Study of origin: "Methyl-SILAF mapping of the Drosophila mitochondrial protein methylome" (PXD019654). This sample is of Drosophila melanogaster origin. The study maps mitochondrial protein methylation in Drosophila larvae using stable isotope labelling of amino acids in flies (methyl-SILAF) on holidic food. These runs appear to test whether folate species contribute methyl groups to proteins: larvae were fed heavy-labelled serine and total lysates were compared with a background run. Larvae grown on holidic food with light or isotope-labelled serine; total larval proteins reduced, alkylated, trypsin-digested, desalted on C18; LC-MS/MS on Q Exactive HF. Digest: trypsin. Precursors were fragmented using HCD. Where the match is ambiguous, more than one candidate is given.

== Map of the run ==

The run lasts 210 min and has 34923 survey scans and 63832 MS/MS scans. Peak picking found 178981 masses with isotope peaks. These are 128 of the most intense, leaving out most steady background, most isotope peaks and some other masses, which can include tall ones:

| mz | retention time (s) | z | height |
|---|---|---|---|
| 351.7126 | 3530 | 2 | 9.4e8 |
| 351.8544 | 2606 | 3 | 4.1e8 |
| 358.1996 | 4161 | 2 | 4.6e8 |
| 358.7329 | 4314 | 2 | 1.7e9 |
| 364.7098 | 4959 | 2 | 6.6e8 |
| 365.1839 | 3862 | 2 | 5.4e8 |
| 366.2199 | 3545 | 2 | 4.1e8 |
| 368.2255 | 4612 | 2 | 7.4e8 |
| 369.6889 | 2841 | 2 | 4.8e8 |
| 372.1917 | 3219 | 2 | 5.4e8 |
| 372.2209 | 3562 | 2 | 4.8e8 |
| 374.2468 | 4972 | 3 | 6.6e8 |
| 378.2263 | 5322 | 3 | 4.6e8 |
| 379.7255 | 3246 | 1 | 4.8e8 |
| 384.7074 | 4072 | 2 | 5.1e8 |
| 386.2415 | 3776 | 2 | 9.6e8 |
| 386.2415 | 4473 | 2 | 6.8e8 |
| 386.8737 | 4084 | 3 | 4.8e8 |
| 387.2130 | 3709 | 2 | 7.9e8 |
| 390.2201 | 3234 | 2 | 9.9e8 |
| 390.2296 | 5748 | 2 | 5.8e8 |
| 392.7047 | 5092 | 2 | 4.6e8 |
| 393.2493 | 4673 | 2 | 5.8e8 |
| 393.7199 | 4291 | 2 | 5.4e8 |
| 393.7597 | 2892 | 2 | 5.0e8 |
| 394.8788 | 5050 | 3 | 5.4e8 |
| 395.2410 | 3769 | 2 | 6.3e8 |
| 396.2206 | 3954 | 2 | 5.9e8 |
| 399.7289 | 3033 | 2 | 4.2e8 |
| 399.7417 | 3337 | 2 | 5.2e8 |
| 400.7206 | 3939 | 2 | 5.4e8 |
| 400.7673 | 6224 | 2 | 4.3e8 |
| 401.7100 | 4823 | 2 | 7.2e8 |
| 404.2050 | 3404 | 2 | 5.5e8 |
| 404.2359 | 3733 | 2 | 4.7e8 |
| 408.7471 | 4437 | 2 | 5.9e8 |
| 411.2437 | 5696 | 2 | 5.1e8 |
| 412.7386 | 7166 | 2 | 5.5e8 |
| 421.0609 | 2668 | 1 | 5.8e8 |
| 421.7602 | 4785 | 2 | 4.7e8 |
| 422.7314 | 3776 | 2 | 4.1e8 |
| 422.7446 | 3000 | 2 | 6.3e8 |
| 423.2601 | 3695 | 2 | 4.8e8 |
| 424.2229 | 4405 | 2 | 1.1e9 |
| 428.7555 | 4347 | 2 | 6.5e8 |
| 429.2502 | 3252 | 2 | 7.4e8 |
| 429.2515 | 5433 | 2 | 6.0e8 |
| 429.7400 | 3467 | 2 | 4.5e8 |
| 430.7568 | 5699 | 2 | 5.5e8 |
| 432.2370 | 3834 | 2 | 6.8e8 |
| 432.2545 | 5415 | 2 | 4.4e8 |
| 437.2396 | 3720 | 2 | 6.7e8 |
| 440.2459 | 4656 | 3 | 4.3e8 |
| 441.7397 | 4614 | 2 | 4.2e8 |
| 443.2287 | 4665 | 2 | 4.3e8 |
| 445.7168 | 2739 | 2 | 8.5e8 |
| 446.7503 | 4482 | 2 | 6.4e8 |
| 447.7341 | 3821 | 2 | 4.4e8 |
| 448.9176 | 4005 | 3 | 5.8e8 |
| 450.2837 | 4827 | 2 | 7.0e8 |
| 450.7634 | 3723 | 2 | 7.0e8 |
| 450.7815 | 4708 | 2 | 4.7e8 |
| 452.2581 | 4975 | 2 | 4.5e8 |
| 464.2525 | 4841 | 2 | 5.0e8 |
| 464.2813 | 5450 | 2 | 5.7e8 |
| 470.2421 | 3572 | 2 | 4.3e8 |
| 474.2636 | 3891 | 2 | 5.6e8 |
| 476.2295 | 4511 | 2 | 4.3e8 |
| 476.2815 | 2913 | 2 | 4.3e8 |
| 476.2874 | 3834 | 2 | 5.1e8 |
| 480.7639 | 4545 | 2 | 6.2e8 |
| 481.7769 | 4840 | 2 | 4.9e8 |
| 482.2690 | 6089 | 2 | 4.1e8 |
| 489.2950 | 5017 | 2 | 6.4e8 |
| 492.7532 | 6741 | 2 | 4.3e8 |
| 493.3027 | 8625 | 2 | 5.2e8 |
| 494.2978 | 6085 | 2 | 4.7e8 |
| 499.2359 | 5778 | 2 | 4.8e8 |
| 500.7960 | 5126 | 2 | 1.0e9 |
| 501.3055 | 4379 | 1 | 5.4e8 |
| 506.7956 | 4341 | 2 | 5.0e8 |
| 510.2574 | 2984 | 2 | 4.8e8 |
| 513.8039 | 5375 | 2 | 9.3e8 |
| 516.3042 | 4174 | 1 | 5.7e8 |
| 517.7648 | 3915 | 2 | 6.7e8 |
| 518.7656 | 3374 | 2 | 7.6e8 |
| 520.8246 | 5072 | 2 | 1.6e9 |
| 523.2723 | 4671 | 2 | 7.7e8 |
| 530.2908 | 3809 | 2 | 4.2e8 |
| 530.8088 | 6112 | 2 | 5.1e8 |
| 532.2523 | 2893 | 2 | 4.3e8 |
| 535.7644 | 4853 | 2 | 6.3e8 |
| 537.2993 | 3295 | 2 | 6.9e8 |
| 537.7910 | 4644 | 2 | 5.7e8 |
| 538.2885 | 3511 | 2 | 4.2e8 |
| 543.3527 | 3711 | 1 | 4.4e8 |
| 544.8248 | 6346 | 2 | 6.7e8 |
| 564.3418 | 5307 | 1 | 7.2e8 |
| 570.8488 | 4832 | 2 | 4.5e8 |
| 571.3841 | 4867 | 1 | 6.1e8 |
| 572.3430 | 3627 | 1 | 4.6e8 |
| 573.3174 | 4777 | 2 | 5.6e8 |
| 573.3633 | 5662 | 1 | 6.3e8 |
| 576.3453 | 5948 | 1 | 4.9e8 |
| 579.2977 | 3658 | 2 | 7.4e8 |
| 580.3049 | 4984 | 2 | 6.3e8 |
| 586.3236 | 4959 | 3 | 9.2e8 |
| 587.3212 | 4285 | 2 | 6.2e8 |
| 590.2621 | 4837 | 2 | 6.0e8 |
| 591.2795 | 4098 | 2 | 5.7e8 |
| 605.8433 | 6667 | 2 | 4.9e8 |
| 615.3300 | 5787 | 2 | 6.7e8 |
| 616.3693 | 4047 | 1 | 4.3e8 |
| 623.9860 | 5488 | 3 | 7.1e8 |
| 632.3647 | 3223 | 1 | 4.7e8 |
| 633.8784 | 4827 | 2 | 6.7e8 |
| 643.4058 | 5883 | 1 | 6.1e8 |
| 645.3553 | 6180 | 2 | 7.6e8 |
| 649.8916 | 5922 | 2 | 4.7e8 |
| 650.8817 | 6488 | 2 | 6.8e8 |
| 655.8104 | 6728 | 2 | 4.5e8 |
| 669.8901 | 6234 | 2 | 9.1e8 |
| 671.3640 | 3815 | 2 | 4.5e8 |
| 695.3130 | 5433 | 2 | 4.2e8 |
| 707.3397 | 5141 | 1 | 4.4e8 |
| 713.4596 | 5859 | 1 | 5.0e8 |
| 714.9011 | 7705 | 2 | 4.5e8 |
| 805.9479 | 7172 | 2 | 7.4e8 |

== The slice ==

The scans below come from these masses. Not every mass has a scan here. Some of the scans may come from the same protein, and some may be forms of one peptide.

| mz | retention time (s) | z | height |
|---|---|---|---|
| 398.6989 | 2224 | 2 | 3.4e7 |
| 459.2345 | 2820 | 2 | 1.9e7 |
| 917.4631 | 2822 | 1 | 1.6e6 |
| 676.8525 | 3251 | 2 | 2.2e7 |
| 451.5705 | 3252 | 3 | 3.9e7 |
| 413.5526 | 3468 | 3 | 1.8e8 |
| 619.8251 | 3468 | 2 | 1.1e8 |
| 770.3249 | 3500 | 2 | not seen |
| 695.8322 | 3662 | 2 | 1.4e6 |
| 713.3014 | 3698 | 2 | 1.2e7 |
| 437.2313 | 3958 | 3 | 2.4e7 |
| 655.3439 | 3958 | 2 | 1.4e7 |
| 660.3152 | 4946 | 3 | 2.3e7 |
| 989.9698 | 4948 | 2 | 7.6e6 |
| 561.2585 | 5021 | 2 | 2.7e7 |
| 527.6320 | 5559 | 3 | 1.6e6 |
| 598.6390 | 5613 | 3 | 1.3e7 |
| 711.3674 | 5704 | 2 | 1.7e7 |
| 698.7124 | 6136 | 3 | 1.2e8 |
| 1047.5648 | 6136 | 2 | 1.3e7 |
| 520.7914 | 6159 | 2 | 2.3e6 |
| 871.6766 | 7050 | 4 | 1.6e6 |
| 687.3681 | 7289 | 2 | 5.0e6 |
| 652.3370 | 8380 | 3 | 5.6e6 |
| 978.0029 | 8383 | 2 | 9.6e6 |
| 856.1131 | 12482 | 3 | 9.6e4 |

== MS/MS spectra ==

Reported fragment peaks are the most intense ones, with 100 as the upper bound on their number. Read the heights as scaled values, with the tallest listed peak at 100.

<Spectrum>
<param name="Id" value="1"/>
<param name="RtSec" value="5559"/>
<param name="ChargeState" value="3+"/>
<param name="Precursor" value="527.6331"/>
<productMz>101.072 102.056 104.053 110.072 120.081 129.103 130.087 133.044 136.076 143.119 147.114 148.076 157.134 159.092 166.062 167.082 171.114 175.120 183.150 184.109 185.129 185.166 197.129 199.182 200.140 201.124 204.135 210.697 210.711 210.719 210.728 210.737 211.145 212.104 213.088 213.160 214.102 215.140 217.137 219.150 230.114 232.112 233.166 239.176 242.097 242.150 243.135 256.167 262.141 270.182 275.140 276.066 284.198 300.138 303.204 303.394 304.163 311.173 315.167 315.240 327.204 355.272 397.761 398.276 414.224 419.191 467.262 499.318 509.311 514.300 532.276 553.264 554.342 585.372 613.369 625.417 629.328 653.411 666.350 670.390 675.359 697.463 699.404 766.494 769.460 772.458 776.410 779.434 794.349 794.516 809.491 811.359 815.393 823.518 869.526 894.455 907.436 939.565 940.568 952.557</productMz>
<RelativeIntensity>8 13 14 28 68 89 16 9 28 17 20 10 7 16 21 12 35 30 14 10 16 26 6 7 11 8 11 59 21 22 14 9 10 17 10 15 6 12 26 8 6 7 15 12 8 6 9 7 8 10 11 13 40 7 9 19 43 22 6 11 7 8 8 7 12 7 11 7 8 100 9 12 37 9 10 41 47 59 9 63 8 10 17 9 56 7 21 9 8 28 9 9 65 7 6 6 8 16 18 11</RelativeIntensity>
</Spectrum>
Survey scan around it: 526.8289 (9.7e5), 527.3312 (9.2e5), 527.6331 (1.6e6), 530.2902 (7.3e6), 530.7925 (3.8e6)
Annotation:
* 815.39 = y7
* 653.41 = b6
* 629.33 = y5
* 304.16 = y2
* 625.42 = a6
* 554.34 = b5
* 175.12 = y1
* 102.06 = immonium E
* 952.56 = b9
* 532.28 = y4
* 766.49 = b7
* 823.52 = b8
* 419.19 = y3
* 315.17 = y5++
Peptide: GRIINVIGEPIDER
Match probability: 98%
Source protein: ATP synthase subunit beta, mitochondrial (ATPsynbeta, Q05825)

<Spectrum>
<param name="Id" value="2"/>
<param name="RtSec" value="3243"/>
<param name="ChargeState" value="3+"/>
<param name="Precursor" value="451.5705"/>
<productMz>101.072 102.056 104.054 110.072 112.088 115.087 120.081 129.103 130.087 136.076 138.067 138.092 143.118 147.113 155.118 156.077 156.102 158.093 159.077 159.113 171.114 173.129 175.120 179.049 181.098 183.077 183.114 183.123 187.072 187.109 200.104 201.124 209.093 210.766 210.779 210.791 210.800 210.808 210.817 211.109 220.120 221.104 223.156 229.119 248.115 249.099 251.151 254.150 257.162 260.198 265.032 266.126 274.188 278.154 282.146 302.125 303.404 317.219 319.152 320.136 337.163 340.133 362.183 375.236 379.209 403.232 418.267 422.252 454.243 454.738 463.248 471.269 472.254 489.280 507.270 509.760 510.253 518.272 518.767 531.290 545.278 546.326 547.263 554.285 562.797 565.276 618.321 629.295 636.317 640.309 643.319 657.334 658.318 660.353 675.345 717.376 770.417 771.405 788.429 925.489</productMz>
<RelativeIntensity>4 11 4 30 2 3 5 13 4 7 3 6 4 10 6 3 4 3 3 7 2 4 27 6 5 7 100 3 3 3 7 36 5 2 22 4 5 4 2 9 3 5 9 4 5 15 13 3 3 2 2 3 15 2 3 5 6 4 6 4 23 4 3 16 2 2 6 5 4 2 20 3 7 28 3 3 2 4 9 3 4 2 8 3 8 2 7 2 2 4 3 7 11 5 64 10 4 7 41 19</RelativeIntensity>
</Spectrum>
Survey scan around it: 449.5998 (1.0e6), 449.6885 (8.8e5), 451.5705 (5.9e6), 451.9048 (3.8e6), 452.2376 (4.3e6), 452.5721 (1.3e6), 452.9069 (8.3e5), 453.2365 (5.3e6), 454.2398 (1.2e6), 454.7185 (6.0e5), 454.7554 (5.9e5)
Annotation:
* 675.35 = y6
* 788.43 = y7
* 201.12 = a2
* 110.07 = immonium H
* 489.28 = y4
* 175.12 = y1
* 337.16 = int. AQH
* 463.25 = y8++
* 925.49 = y8
* 375.24 = y3
* 274.19 = y2
* 251.15 = int. HL
* 658.32 = y6-NH3
* 102.06 = a1
* 717.38 = b7-H2O
* 223.16 = int. HL-CO
* 211.11 = b2-H2O
* 518.77 = y9-NH3++
* 547.26 = b5-H2O
* 562.80 = y10++
* 618.32 = y5
* 200.10 = int. AQ
* 771.41 = y7-NH3
* 472.25 = y4-NH3
* 657.33 = y6-H2O
* 660.35 = b6-H2O
* 518.27 = y9-H2O++
* 101.07 = immonium Q
* 454.24 = y8-H2O++
* 229.12 = b2
* 143.12 = int. VA-CO
* 770.42 = y7-H2O
* 266.13 = int. QH
* 554.29 = y10-NH3++
* 159.08 = int. GE-CO
* 158.09 = y1-NH3
* 471.27 = y4-H2O
* 257.16 = y2-NH3
* 282.15 = b3-H2O
* 187.07 = int. GE
* 454.74 = y8-NH3++
* 171.11 = int. VA
* 379.21 = int. QHL
* 112.09 = immonium R-NH3
* 565.28 = b5
Peptide: EVAQHLGENTVR
Match probability: 99%
Source protein: ATP synthase subunit beta, mitochondrial (ATPsynbeta, Q05825)

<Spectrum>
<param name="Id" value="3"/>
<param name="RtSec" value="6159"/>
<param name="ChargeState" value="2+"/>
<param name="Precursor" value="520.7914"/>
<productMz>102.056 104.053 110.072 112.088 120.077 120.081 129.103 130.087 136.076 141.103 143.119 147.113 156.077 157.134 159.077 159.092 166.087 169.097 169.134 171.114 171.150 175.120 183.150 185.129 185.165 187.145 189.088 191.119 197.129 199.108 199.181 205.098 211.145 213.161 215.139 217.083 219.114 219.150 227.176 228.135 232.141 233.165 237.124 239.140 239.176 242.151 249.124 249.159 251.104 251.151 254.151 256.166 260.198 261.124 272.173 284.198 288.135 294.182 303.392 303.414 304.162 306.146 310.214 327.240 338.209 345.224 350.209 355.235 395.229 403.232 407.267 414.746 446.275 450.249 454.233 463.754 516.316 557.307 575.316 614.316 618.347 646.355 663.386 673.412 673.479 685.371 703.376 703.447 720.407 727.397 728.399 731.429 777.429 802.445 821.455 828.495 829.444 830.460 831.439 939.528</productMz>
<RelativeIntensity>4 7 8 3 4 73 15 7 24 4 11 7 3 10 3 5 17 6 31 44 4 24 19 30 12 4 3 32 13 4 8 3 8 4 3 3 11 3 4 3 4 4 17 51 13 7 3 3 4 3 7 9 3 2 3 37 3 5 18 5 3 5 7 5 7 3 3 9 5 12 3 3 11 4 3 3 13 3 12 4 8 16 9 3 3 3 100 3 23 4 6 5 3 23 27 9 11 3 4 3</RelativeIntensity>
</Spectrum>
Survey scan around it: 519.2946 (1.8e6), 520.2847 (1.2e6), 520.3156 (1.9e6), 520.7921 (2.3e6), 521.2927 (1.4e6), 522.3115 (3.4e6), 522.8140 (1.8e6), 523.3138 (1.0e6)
Annotation:
* 703.38 = y7
* 239.14 = b2
* 175.12 = y1
* 802.45 = y8
* 646.36 = y6
* 575.32 = y5
* 446.28 = y4
* 211.15 = a2
* 338.21 = b3
* 254.15 = int. PVG
* 310.21 = a3
* 395.23 = b4
* 102.06 = immonium E
* 232.14 = y2
* 450.25 = y9++
* 345.22 = y3
* 685.37 = y7-H2O
* 112.09 = immonium R-NH3
* 557.31 = y5-H2O
* 228.14 = int. VGA
* 454.23 = int. PVGAE
Peptide: (fo)-IPVGAETLGR
Match probability: 85%
Source protein: ATP synthase subunit beta, mitochondrial (ATPsynbeta, Q05825)

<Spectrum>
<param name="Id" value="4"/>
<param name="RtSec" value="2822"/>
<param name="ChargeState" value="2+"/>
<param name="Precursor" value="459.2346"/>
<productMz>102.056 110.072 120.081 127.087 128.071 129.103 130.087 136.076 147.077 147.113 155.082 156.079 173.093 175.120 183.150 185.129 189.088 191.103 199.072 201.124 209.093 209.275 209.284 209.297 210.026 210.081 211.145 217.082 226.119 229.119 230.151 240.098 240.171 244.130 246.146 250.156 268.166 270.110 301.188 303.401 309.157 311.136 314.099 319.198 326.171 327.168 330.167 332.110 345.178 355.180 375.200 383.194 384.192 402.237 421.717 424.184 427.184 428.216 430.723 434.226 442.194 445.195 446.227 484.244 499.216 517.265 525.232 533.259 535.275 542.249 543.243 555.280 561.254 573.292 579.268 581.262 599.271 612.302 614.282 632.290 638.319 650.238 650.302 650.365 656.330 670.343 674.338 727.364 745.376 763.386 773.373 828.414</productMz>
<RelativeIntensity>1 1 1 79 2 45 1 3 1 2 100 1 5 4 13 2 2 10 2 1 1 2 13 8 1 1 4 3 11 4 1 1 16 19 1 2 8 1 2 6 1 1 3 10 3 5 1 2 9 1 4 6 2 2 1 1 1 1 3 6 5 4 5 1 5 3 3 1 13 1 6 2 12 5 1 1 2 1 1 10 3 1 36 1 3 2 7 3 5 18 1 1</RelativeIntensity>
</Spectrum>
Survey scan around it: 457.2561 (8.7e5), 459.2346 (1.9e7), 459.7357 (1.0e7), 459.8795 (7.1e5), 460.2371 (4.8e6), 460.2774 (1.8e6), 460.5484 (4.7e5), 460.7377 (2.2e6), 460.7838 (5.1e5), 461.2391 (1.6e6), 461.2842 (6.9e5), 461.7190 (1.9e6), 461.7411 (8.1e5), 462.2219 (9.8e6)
Annotation:
* 155.08 = b2
* 127.09 = a2
* 650.30 = y6
* 244.13 = int. DK
* 763.39 = y7
* 240.17 = a3
* 183.15 = int. PI-CO
* 535.28 = y5
* 191.10 = y2
* 319.20 = y3
* 632.29 = y6-H2O
* 345.18 = int. TDK
* 268.17 = b3
* 434.23 = y4
* 383.19 = b4
* 745.38 = y7-H2O
* 446.23 = int. TDKT
* 327.17 = int. TDK-H2O
* 173.09 = y2-H2O
* 445.20 = int. IDTD
* 229.12 = int. ID
* 211.15 = int. PI
* 217.08 = int. DT
* 326.17 = int. PID
* 430.72 = y8++
* 314.10 = int. DTD-H2O
* 727.36 = b7
* 517.27 = y5-H2O
* 332.11 = int. DTD
* 301.19 = y3-H2O
* 599.27 = b6
* 199.07 = int. DT-H2O
* 189.09 = int. DT-CO
* 670.34 = int. PIDTDK
* 250.16 = b3-H2O
* 828.41 = b8
* 230.15 = int. KT
* 201.12 = int. ID-CO
* 484.24 = b5
* 355.18 = b7-H2O++
* 542.25 = int. PIDTD
* 581.26 = b6-H2O
* 421.72 = y8-H2O++
* 330.17 = int. IDT
Peptide: GPIDTDKTA
Match probability: 99%
Source protein: ATP synthase subunit beta, mitochondrial (ATPsynbeta, Q05825)

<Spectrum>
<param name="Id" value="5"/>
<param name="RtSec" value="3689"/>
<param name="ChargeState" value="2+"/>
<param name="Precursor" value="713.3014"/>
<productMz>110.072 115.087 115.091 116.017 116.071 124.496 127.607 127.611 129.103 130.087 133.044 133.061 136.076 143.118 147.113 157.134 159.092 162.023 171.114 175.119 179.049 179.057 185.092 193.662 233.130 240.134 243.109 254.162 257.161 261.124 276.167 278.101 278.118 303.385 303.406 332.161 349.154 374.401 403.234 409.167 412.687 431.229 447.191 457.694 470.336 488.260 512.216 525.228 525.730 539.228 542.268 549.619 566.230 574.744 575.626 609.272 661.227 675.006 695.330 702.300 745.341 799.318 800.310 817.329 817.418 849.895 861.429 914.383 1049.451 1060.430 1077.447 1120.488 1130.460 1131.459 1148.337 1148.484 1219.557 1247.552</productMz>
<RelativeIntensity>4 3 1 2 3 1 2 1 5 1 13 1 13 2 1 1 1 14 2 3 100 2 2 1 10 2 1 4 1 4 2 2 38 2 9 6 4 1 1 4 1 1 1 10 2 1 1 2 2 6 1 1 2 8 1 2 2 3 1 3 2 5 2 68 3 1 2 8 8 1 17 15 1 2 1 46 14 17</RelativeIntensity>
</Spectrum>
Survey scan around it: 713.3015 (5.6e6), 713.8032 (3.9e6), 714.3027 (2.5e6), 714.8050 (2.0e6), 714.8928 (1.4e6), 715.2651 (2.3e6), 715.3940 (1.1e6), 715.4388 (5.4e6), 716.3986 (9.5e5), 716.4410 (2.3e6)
Annotation:
* 179.05 = y1
* 817.33 = b7
* 1148.48 = b10
* 278.12 = y2
* 1247.55 = b11
* 1077.45 = b9
* 1120.49 = a10
* 1219.56 = a11
* 136.08 = immonium Y
* 133.04 = immonium C(cam)
* 233.13 = int. PY-CO
* 457.69 = b8++
* 1049.45 = a9
* 914.38 = b8
* 574.74 = b10++
* 539.23 = b9++
* 332.16 = int. PYA
* 799.32 = b7-H2O
* 349.15 = y3
* 254.16 = b2
* 261.12 = int. PY
* 409.17 = b7++
* 702.30 = b6
* 143.12 = int. AV-CO
* 1131.46 = b10-NH3
* 661.23 = int. PSSNC(cam)D
* 185.09 = int. PS
* 609.27 = y5
* 566.23 = b10-NH3++
* 171.11 = int. AV
* 431.23 = int. PYAV
* 542.27 = b5
* 447.19 = int. DPYA
* 512.22 = y4
Peptide: RPSSNC(cam)DPYAVC(cam)
Match probability: 99%
Source protein: Glutamine synthetase 1, mitochondrial (Gs1, P20477)

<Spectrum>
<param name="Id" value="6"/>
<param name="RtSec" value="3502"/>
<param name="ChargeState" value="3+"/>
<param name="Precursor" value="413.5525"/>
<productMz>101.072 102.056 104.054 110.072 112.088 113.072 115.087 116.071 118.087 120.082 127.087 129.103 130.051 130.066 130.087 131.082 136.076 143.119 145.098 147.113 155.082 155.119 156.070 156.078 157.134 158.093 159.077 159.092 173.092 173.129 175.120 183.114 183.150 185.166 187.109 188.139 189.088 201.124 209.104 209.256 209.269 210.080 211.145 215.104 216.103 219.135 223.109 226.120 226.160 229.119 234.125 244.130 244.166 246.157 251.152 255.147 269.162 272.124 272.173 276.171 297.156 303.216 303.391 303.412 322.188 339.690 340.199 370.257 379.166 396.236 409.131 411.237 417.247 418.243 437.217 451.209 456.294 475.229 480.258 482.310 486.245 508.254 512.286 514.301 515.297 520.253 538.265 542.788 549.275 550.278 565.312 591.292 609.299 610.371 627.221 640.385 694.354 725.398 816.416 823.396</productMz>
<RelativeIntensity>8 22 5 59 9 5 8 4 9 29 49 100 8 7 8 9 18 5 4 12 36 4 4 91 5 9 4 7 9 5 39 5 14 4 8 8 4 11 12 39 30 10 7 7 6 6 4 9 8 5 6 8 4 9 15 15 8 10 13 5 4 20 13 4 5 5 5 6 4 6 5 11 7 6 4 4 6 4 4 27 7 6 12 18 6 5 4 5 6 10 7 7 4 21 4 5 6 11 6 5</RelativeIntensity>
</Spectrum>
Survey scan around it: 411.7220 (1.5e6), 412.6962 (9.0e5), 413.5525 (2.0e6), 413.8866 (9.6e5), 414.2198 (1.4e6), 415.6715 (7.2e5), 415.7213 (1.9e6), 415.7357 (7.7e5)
Against scan 4, this peptide measures about 321.18 Da heavier. Recurring here: that scan's b2. Shifted by that mass: scan 4's y2 to 512.29 (y5 here), y3 to 640.39 (y6 here).
Annotation:
* 156.08 = y1
* 110.07 = immonium H
* 127.09 = a2
* 155.08 = b2
* 251.15 = y2-H2O
* 512.29 = y5
* 411.24 = y4
* 226.12 = int. TAA-H2O
* 269.16 = y2
* 244.13 = int. TAA
* 486.25 = y9++
* 542.79 = y10++
* 322.19 = y3-H2O
* 640.39 = y6
* 340.20 = y3
Peptide: GPIDTDKTAAIH
Match probability: 99%
Source protein: ATP synthase subunit beta, mitochondrial (ATPsynbeta, Q05825)

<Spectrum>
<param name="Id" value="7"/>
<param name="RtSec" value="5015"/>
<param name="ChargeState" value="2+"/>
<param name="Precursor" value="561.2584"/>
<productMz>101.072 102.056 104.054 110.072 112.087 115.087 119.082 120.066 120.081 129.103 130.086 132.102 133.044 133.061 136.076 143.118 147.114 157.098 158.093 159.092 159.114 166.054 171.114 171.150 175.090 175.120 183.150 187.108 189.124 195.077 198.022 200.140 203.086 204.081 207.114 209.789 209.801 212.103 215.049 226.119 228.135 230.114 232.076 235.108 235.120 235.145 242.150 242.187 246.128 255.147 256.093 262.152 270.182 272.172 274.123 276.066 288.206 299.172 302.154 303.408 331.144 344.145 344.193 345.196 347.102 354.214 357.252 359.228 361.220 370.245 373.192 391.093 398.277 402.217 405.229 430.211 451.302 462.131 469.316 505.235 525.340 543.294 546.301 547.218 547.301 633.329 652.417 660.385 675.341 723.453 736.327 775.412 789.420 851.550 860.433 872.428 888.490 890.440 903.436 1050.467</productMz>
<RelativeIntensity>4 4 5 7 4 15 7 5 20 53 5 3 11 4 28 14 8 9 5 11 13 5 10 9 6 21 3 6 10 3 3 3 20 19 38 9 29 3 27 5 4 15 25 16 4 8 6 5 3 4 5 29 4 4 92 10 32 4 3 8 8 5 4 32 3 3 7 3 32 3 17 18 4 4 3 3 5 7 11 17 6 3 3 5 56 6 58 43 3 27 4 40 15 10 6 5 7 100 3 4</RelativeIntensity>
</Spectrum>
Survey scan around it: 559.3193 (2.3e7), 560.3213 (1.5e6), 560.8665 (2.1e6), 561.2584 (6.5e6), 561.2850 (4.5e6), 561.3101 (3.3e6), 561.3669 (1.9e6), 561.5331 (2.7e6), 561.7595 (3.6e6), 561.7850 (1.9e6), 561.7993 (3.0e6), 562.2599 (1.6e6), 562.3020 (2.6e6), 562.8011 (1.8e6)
Annotation:
* 890.44 = y7
* 547.30 = y4
* 660.39 = y5
* 775.41 = y6
* 361.22 = y3
* 262.15 = y2
* 232.08 = b2
* 175.12 = y1
* 204.08 = a2
* 391.09 = int. C(cam)DD
* 159.09 = immonium W
* 133.04 = immonium C(cam)
* 462.13 = b4
* 344.15 = int. DDL
* 872.43 = y7-H2O
* 158.09 = y1-NH3
* 1050.47 = y8
* 344.19 = y3-NH3
* 112.09 = immonium R-NH3
* 347.10 = b3
Peptide: AC(cam)DDLWVSR
Match probability: 99%
Source protein: Glutamine synthetase 1, mitochondrial (Gs1, P20477)
Likely co-fragmented peptide: VGIKAPGIIPR (2+), giving b2 157.10, b3 270.18, y2 272.17, b4 398.28, b5 469.32, y6 652.42, y7 723.45, y8 851.55

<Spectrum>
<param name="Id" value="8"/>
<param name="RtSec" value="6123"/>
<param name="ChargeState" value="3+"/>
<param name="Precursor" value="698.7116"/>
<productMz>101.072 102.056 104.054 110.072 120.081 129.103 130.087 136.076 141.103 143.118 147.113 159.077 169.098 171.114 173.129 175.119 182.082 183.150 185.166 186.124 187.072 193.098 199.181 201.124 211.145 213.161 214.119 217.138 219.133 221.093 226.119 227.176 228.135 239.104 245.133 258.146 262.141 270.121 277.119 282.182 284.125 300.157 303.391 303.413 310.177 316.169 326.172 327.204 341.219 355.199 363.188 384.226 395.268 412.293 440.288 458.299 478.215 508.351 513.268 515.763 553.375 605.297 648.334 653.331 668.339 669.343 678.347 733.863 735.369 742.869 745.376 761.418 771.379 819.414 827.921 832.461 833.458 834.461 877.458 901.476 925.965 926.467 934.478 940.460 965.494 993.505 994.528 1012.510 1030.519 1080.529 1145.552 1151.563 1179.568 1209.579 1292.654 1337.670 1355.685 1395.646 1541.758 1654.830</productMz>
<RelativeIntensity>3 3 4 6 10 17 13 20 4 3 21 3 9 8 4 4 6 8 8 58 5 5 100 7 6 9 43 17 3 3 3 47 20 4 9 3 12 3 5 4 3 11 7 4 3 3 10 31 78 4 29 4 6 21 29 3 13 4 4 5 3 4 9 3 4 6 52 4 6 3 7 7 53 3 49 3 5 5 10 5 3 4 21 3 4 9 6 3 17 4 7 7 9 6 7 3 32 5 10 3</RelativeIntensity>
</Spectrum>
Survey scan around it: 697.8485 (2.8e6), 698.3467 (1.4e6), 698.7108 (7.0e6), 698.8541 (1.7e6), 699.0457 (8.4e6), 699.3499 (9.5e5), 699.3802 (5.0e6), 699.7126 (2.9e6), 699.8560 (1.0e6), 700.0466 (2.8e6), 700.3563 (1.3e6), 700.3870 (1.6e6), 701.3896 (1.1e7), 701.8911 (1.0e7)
Annotation:
* 199.18 = a2
* 341.22 = b3
* 186.12 = int. NV-CO
* 771.38 = y14++
* 678.35 = y12++
* 827.92 = y15++
* 227.18 = b2
* 214.12 = int. NV
* 1355.69 = y12
* 327.20 = int. INV
* 363.19 = y3
* 440.29 = b4
* 934.48 = y17++
* 412.29 = a4
* 147.11 = y1
* 228.14 = int. IN
* 1030.52 = y9
* 129.10 = y1-H2O
* 478.22 = y4
* 130.09 = y1-NH3
* 262.14 = y2
* 300.16 = int. IGE
* 877.46 = y16++
* 1541.76 = y14
* 326.17 = int. PID
* 213.16 = int. VI
* 171.11 = int. IG
* 183.15 = int. PI-CO
* 185.17 = int. VI-CO
* 1145.55 = y10
* 745.38 = y7
* 211.15 = int. PI
* 669.34 = y12-H2O++
* 515.76 = y9++
* 187.07 = int. GE
* 901.48 = y8
* 733.86 = y13-H2O++
* 384.23 = int. NVIG
* 926.47 = y17-NH3++ isotope
* 668.34 = int. PIDERG
* 965.49 = b18-H2O++
* 742.87 = y13++
* 819.41 = y15-NH3++
* 1012.51 = y9-H2O
* 553.38 = b5
* 143.12 = int. IG-CO
* 1654.83 = y15
* 284.13 = int. GEP
* 1337.67 = y12-H2O
* 102.06 = immonium E
* 159.08 = int. GE-CO
* 925.97 = y17-NH3++
Peptide: IINVIGEPIDERGPIDTDK
Match probability: 99%
Source protein: ATP synthase subunit beta, mitochondrial (ATPsynbeta, Q05825)

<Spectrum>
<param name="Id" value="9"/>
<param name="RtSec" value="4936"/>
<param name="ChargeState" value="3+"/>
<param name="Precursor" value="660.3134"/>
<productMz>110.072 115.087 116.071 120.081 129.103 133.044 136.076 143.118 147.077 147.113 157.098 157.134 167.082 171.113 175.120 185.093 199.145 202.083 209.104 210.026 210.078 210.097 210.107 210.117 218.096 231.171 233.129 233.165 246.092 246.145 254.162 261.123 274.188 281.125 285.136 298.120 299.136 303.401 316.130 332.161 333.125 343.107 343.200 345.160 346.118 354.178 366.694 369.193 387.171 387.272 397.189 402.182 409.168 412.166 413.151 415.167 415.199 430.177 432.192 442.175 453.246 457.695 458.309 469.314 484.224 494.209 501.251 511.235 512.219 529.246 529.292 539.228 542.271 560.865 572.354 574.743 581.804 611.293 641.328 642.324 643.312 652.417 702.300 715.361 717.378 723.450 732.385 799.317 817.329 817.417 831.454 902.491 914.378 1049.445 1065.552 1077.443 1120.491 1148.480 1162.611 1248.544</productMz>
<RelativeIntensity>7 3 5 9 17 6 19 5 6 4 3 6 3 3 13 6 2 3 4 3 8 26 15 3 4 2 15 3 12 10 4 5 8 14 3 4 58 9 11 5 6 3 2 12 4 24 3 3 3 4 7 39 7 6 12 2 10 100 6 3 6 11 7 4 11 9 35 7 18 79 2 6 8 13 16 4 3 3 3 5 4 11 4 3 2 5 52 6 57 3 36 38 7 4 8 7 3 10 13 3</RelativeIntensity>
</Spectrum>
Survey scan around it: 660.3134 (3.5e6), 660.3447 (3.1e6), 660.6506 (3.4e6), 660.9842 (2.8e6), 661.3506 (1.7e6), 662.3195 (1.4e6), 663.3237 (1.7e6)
Relative to scan 5, the neutral mass is about 553.33 Da heavier. Recurring here: scan 5's b7, b7++, b8, b8++, b9, b9++, b10 and b10++. Moved by the same mass: that scan's y1 to 732.39 (y6 here), y2 to 831.45 (y7 here), y3 to 902.49 (y8 here), y4 to 1065.55 (y9 here), y5 to 1162.61 (y10 here).
Annotation:
* 817.33 = b7
* 732.39 = y6
* 902.49 = y8
* 831.45 = y7
* 136.08 = immonium Y
* 572.35 = y5
* 1162.61 = y10
* 175.12 = y1
* 457.70 = b8++
* 1148.48 = b10
* 494.21 = int. YAVC(cam)
* 542.27 = b5
* 274.19 = y2
* 1065.55 = y9
* 1077.44 = b9
* 458.31 = y4
* 914.38 = b8
* 409.17 = b7++
* 539.23 = b9++
* 133.04 = immonium C(cam)
* 799.32 = b7-H2O
* 332.16 = int. PYA
* 254.16 = b2
* 702.30 = b6
* 1049.45 = a9
* 387.27 = y3
* 346.12 = int. C(cam)NA
* 574.74 = b10++
* 715.36 = y6-NH3
* 1120.49 = a10
* 581.80 = y10++
* 366.69 = y6++
Peptide: RPSSNC(cam)DPYAVC(cam)NAIVR
Match probability: 99%
Source protein: Glutamine synthetase 1, mitochondrial (Gs1, P20477)

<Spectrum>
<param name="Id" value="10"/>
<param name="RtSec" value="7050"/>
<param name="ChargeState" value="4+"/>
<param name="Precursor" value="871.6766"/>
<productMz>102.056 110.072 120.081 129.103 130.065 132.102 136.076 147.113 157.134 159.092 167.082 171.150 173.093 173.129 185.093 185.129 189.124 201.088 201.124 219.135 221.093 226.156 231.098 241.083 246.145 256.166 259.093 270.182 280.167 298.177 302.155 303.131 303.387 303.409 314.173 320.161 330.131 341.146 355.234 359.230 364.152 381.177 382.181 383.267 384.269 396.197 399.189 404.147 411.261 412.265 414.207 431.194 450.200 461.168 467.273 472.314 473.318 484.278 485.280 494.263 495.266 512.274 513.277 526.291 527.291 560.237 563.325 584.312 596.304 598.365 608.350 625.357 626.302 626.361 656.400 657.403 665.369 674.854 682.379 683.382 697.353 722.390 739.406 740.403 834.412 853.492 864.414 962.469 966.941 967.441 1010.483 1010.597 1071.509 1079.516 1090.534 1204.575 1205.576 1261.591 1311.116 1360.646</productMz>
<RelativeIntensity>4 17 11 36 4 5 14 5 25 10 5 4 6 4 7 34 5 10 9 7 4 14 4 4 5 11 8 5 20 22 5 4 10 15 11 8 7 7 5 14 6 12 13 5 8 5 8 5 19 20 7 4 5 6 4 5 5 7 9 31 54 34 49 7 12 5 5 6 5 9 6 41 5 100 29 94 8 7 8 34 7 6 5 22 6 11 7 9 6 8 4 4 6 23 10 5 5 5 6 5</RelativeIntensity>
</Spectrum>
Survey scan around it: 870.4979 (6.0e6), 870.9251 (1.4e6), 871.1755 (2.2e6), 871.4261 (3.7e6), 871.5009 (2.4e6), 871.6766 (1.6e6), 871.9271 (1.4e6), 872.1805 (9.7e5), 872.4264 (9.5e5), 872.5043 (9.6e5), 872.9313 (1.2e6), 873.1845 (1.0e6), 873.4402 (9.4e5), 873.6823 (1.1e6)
Annotation:
* 129.10 = y1-H2O
* 185.13 = b2
* 157.13 = a2
* 1079.52 = y20++
* 110.07 = immonium H
* 136.08 = immonium Y
* 314.17 = b3
* 120.08 = immonium F
* 1090.53 = y11
* 962.47 = y9
* 967.44 = y18++ isotope
* 697.35 = y6
* 834.41 = y7
* 966.94 = y18++
* 1205.58 = y12 isotope
* 1204.58 = y12
* 596.30 = y5
* 147.11 = y1
* 102.06 = immonium E
Peptide: IAEEYGVVVTFDPKPMEGQWNGAGAHTNFSTK picked at isotope +3
Match probability: 85%
Source protein: Glutamine synthetase 1, mitochondrial (Gs1, P20477)

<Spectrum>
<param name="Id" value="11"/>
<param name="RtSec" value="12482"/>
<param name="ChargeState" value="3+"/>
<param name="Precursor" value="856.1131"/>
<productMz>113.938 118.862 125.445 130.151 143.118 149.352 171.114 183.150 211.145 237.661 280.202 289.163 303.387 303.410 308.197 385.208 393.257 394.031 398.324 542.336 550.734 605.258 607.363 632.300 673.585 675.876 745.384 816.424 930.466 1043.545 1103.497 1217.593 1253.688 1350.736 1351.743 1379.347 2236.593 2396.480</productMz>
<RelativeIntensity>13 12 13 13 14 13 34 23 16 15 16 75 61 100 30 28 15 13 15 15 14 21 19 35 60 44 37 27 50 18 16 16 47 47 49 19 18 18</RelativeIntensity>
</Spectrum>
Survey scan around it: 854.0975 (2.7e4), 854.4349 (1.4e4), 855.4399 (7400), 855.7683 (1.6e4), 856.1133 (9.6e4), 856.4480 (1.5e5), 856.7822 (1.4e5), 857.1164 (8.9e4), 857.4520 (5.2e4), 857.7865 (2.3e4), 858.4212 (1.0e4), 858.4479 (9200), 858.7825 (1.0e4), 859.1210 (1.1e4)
Annotation:
* 289.16 = y2
* 930.47 = y8
* 1351.74 = y12 isotope
* 1350.74 = y12
* 1253.69 = y11
* 675.88 = y12++
* 745.38 = y6
* 632.30 = y5
* 171.11 = b2
* 308.20 = int. LPP
* 385.21 = b4
* 816.42 = y7
* 183.15 = int. LP-CO
* 1043.55 = y9
* 1103.50 = b10
* 211.15 = int. LP
* 143.12 = a2
Peptide: AVVDVQFDDNLPPILNALEVDNR
Match probability: 99%
Source protein: ATP synthase subunit beta, mitochondrial (ATPsynbeta, Q05825)

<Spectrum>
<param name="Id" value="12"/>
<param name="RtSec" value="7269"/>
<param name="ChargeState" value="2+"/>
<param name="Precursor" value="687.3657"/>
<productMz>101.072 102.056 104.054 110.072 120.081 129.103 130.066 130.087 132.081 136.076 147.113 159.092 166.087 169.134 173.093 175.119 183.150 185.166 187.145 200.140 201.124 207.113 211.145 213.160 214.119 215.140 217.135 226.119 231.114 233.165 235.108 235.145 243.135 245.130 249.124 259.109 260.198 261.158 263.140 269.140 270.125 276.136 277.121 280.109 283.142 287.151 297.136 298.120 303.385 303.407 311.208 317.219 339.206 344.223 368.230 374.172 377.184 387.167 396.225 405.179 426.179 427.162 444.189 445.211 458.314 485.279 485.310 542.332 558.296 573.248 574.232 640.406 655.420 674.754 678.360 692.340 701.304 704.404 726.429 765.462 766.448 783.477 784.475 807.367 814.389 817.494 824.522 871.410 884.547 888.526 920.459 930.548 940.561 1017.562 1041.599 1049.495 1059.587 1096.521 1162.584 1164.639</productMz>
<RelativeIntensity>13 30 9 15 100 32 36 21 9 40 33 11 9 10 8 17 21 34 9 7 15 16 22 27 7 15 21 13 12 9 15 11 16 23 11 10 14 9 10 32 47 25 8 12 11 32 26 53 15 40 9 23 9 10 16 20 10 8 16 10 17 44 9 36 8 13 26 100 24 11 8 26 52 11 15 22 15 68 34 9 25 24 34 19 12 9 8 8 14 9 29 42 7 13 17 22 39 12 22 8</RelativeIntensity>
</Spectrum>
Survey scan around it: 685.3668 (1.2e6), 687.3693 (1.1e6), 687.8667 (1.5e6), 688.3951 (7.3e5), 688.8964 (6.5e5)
Annotation:
* 120.08 = immonium F
* 542.33 = y6
* 298.12 = b2-NH3
* 655.42 = y7
* 427.16 = b3-NH3
* 930.55 = y9
* 1059.59 = y10
* 147.11 = y1
* 129.10 = y1-H2O
* 287.15 = a2
* 102.06 = immonium E
* 485.31 = y5
* 297.14 = b2-H2O
* 766.45 = y8-NH3
* 783.48 = y8
* 317.22 = y3
* 130.09 = y1-NH3
* 426.18 = b3-H2O
* 396.23 = int. QIGP
* 701.30 = b5-H2O
* 678.36 = p-H2O++
* 260.20 = y2
* 226.12 = int. GPA
* 101.07 = a1
* 814.39 = b6-H2O
* 1096.52 = b10-H2O
* 283.14 = int. GPAG
* 573.25 = b4-H2O
* 159.09 = immonium W
* 405.18 = int. EFQ
* 444.19 = b3
* 339.21 = int. IGPA
* 574.23 = b4-NH3
* 871.41 = b7-H2O
* 387.17 = int. EFQ-H2O
Peptide: QWEFQIGPAGIK
Match probability: 99%
Source protein: Glutamine synthetase 1, mitochondrial (Gs1, P20477)

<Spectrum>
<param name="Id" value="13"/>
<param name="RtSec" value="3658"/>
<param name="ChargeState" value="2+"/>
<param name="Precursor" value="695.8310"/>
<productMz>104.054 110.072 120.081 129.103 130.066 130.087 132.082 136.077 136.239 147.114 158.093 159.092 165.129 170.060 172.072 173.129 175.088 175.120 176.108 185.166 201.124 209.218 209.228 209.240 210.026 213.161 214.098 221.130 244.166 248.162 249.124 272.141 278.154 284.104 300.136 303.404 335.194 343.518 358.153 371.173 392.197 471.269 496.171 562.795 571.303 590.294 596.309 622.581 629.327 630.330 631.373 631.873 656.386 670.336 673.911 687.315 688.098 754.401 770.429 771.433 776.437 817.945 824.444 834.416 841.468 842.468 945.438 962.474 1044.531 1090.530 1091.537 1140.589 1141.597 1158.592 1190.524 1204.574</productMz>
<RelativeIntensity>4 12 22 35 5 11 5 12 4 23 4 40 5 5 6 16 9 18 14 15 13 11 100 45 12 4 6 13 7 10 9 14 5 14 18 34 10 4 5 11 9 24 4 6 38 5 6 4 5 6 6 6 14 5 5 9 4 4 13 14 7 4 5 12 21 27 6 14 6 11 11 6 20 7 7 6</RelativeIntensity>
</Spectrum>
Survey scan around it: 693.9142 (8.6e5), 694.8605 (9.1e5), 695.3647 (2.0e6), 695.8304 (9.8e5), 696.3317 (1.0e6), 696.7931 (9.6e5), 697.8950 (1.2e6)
Annotation:
* 159.09 = immonium W
* 129.10 = y1-H2O
* 147.11 = y1
* 120.08 = immonium F
* 962.47 = y9
* 284.10 = b2-NH3
* 110.07 = immonium H
* 834.42 = y7
* 1091.54 = y11 isotope
* 1090.53 = y11
* 130.09 = y1-NH3
* 248.16 = y2
* 335.19 = y3
* 687.32 = p-NH3++
* 596.31 = y5
* 1204.57 = y12
* 358.15 = b3
Peptide: WNGAGAHTNFSTK
Match probability: 99%
Source protein: Glutamine synthetase 1, mitochondrial (Gs1, P20477)

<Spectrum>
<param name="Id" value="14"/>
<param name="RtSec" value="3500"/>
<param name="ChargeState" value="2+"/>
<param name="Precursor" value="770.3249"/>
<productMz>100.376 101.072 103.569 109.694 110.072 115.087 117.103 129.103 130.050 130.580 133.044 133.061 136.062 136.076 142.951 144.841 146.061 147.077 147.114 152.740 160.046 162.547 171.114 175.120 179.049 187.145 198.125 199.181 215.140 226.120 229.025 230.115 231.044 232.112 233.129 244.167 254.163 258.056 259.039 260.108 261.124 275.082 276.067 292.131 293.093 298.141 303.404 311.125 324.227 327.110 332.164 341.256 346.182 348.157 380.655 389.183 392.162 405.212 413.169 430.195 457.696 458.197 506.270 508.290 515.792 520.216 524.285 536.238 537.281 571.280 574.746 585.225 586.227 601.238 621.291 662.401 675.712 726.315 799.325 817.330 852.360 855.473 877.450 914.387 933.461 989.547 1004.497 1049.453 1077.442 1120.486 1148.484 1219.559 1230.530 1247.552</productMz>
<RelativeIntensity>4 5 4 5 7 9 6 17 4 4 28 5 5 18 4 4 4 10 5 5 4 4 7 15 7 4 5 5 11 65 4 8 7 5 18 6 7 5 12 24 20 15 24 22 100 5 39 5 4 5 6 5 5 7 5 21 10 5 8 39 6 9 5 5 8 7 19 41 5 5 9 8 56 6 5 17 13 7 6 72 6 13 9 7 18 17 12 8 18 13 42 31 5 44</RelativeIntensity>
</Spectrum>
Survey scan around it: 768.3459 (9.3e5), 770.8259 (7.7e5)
Relative to scan 5, this peptide measures about 114.05 Da heavier. Shared peaks include that scan's b2, b7, b8, b8++, b9, b10, b10++ and b11. Moved by the same mass: scan 5's y1 to 293.09 (y2 here), y2 to 392.16 (y3 here).
Annotation:
* 293.09 = y2
* 817.33 = b7
* 1247.55 = b11
* 1148.48 = b10
* 1219.56 = a11
* 133.04 = immonium C(cam)
* 276.07 = y2-NH3
* 1077.44 = b9
* 136.08 = immonium Y
* 275.08 = y2-H2O
* 1120.49 = a10
* 392.16 = y3
* 574.75 = b10++
* 1049.45 = a9
* 254.16 = b2
* 914.39 = b8
* 799.33 = b7-H2O
* 332.16 = int. PYA
* 457.70 = b8++
* 1230.53 = b11-NH3
* 133.06 = y1
Peptide: RPSSNC(cam)DPYAVC(cam)N
Match probability: 99%
Source protein: Glutamine synthetase 1, mitochondrial (Gs1, P20477)

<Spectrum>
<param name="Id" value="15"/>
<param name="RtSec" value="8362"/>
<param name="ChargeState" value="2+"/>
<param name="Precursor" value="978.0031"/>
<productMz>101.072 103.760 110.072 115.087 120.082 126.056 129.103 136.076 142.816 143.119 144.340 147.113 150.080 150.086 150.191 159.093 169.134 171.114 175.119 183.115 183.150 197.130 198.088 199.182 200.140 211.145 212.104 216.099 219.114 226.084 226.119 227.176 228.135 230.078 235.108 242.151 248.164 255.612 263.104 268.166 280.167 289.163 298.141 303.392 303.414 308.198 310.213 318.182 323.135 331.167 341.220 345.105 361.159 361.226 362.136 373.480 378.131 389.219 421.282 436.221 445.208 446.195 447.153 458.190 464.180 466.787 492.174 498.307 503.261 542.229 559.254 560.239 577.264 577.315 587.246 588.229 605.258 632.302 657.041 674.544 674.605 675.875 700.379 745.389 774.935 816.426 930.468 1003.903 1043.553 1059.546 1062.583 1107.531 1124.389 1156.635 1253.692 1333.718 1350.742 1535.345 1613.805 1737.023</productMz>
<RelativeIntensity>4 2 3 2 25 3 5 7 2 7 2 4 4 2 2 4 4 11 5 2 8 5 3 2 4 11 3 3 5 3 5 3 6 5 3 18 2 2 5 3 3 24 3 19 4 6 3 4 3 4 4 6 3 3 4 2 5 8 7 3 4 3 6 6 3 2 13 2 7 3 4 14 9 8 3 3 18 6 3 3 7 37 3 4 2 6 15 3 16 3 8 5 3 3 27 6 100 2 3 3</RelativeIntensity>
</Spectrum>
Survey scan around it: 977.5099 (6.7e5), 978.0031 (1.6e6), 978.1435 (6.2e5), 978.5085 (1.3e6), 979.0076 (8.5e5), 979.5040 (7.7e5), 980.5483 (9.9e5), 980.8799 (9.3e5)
Relative to scan 11, this peptide measures about 611.33 Da lighter. Recurring here: scan 11's y5, y6, y7, y8, y9, y11, y12 and y12++. Shifted by that mass: that scan's b10 to 492.17 (b4 here).
Annotation:
* 1350.74 = y12
* 675.88 = y12++
* 1253.69 = y11
* 120.08 = immonium F
* 289.16 = y2
* 605.26 = b5
* 1043.55 = y9
* 930.47 = y8
* 492.17 = b4
* 211.15 = int. LP
* 577.26 = a5
* 183.15 = int. LP-CO
* 421.28 = int. LPPI
* 503.26 = y4
* 458.19 = int. DDNL
* 1333.72 = y12-NH3
* 308.20 = int. LPP
* 816.43 = y7
* 632.30 = y5
* 345.11 = int. DDN
* 228.14 = int. NL
* 378.13 = b3
* 263.10 = b2
* 230.08 = int. DN
* 175.12 = y1
* 341.22 = int. ILN
* 200.14 = int. NL-CO
* 745.39 = y6
* 235.11 = a2
* 588.23 = b5-NH3
* 1156.64 = y10
* 464.18 = a4
* 227.18 = int. IL
* 587.25 = b5-H2O
* 199.18 = int. IL-CO
Peptide: FDDNLPPILNALEVDNR
Match probability: 99%
Source protein: ATP synthase subunit beta, mitochondrial (ATPsynbeta, Q05825)

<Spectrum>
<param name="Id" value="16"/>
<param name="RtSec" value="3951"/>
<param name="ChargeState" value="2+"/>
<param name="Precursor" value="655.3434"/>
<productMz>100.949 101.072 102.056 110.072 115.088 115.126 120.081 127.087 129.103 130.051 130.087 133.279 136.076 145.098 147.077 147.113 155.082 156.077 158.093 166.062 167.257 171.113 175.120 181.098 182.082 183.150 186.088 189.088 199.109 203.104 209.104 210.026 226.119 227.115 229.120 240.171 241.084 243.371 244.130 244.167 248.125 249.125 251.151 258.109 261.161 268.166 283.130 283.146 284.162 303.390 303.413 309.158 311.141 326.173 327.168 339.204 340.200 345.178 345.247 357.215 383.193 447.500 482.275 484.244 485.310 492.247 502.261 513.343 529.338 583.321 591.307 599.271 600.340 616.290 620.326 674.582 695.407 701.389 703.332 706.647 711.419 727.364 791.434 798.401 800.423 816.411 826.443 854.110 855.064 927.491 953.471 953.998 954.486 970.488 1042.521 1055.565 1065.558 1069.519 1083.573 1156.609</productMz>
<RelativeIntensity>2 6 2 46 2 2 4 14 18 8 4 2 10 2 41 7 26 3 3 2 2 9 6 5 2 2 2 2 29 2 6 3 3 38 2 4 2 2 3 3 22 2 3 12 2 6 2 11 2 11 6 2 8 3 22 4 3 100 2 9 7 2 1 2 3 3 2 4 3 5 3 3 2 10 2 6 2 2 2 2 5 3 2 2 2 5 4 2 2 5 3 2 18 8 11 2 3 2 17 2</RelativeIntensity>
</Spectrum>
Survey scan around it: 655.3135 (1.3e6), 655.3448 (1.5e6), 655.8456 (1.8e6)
Relative to scan 6, the neutral mass is about 71.04 Da heavier. Shared peaks include that scan's b2. Shifted by that mass: that scan's y1 to 227.12 (y2 here), y2 to 340.20 (y3 here), y4 to 482.28 (y5 here), y5 to 583.32 (y6 here), y6 to 711.42 (y7 here).
Annotation:
* 345.18 = int. TDK
* 110.07 = immonium H
* 227.12 = y2
* 155.08 = b2
* 327.17 = int. TDK-H2O
* 1083.57 = b11
* 127.09 = a2
* 1042.52 = y10
* 357.22 = int. TAAI
* 970.49 = b10
* 383.19 = b4
* 209.10 = y2-H2O
* 268.17 = b3
* 927.49 = y9
* 711.42 = y7
* 583.32 = y6
* 240.17 = a3
* 826.44 = y8
* 226.12 = int. TAA-H2O
* 1065.56 = b11-H2O
* 599.27 = b6
* 727.36 = b7
* 340.20 = y3
* 953.47 = b10-NH3
* 244.13 = int. TAA
* 326.17 = int. PID
* 484.24 = b5
* 482.28 = y5
Peptide: GPIDTDKTAAIHA
Match probability: 99%
Source protein: ATP synthase subunit beta, mitochondrial (ATPsynbeta, Q05825)

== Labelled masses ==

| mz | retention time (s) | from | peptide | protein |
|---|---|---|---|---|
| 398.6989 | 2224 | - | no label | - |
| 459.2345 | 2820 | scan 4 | GPIDTDKTA | ATPsynbeta |
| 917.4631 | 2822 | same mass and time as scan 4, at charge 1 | GPIDTDKTA | ATPsynbeta |
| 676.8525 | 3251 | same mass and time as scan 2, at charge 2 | EVAQHLGENTVR | ATPsynbeta |
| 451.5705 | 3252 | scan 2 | EVAQHLGENTVR | ATPsynbeta |
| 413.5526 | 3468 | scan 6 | GPIDTDKTAAIH | ATPsynbeta |
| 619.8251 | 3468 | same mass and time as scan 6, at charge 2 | GPIDTDKTAAIH | ATPsynbeta |
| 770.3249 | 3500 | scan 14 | RPSSNC(cam)DPYAVC(cam)N | Gs1 |
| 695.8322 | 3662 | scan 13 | WNGAGAHTNFSTK | Gs1 |
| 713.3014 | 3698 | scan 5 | RPSSNC(cam)DPYAVC(cam) | Gs1 |
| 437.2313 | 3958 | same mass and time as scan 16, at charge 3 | GPIDTDKTAAIHA | ATPsynbeta |
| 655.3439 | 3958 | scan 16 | GPIDTDKTAAIHA | ATPsynbeta |
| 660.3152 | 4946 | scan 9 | RPSSNC(cam)DPYAVC(cam)NAIVR | Gs1 |
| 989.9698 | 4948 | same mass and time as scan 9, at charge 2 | RPSSNC(cam)DPYAVC(cam)NAIVR | Gs1 |
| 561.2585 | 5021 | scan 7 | AC(cam)DDLWVSR | Gs1 |
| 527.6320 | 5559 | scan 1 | GRIINVIGEPIDER | ATPsynbeta |
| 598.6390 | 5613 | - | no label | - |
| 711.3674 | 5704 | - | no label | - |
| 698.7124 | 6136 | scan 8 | IINVIGEPIDERGPIDTDK | ATPsynbeta |
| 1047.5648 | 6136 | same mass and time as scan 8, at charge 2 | IINVIGEPIDERGPIDTDK | ATPsynbeta |
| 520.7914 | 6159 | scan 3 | (fo)-IPVGAETLGR | ATPsynbeta |
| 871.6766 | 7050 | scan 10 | IAEEYGVVVTFDPKPMEGQWNGAGAHTNFSTK picked at isotope +3 | Gs1 |
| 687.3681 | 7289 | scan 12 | QWEFQIGPAGIK | Gs1 |
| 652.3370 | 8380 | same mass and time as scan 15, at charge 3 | FDDNLPPILNALEVDNR | ATPsynbeta |
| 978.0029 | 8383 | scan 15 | FDDNLPPILNALEVDNR | ATPsynbeta |
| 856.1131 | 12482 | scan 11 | AVVDVQFDDNLPPILNALEVDNR | ATPsynbeta |

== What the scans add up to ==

- Scans 1, 2, 3, 4, 6, 8, 11, 15 and 16: 9 peptides of ATP synthase subunit beta, mitochondrial (ATPsynbeta, Q05825). These scans cover residues 46-68, 75-86 and 111-145 of its 505 residues.
- Scans 5, 7, 9, 10, 12, 13 and 14: 7 peptides of Glutamine synthetase 1, mitochondrial (Gs1, P20477). These scans cover residues 238-258, 264-295 and 377-393 of its 399 residues.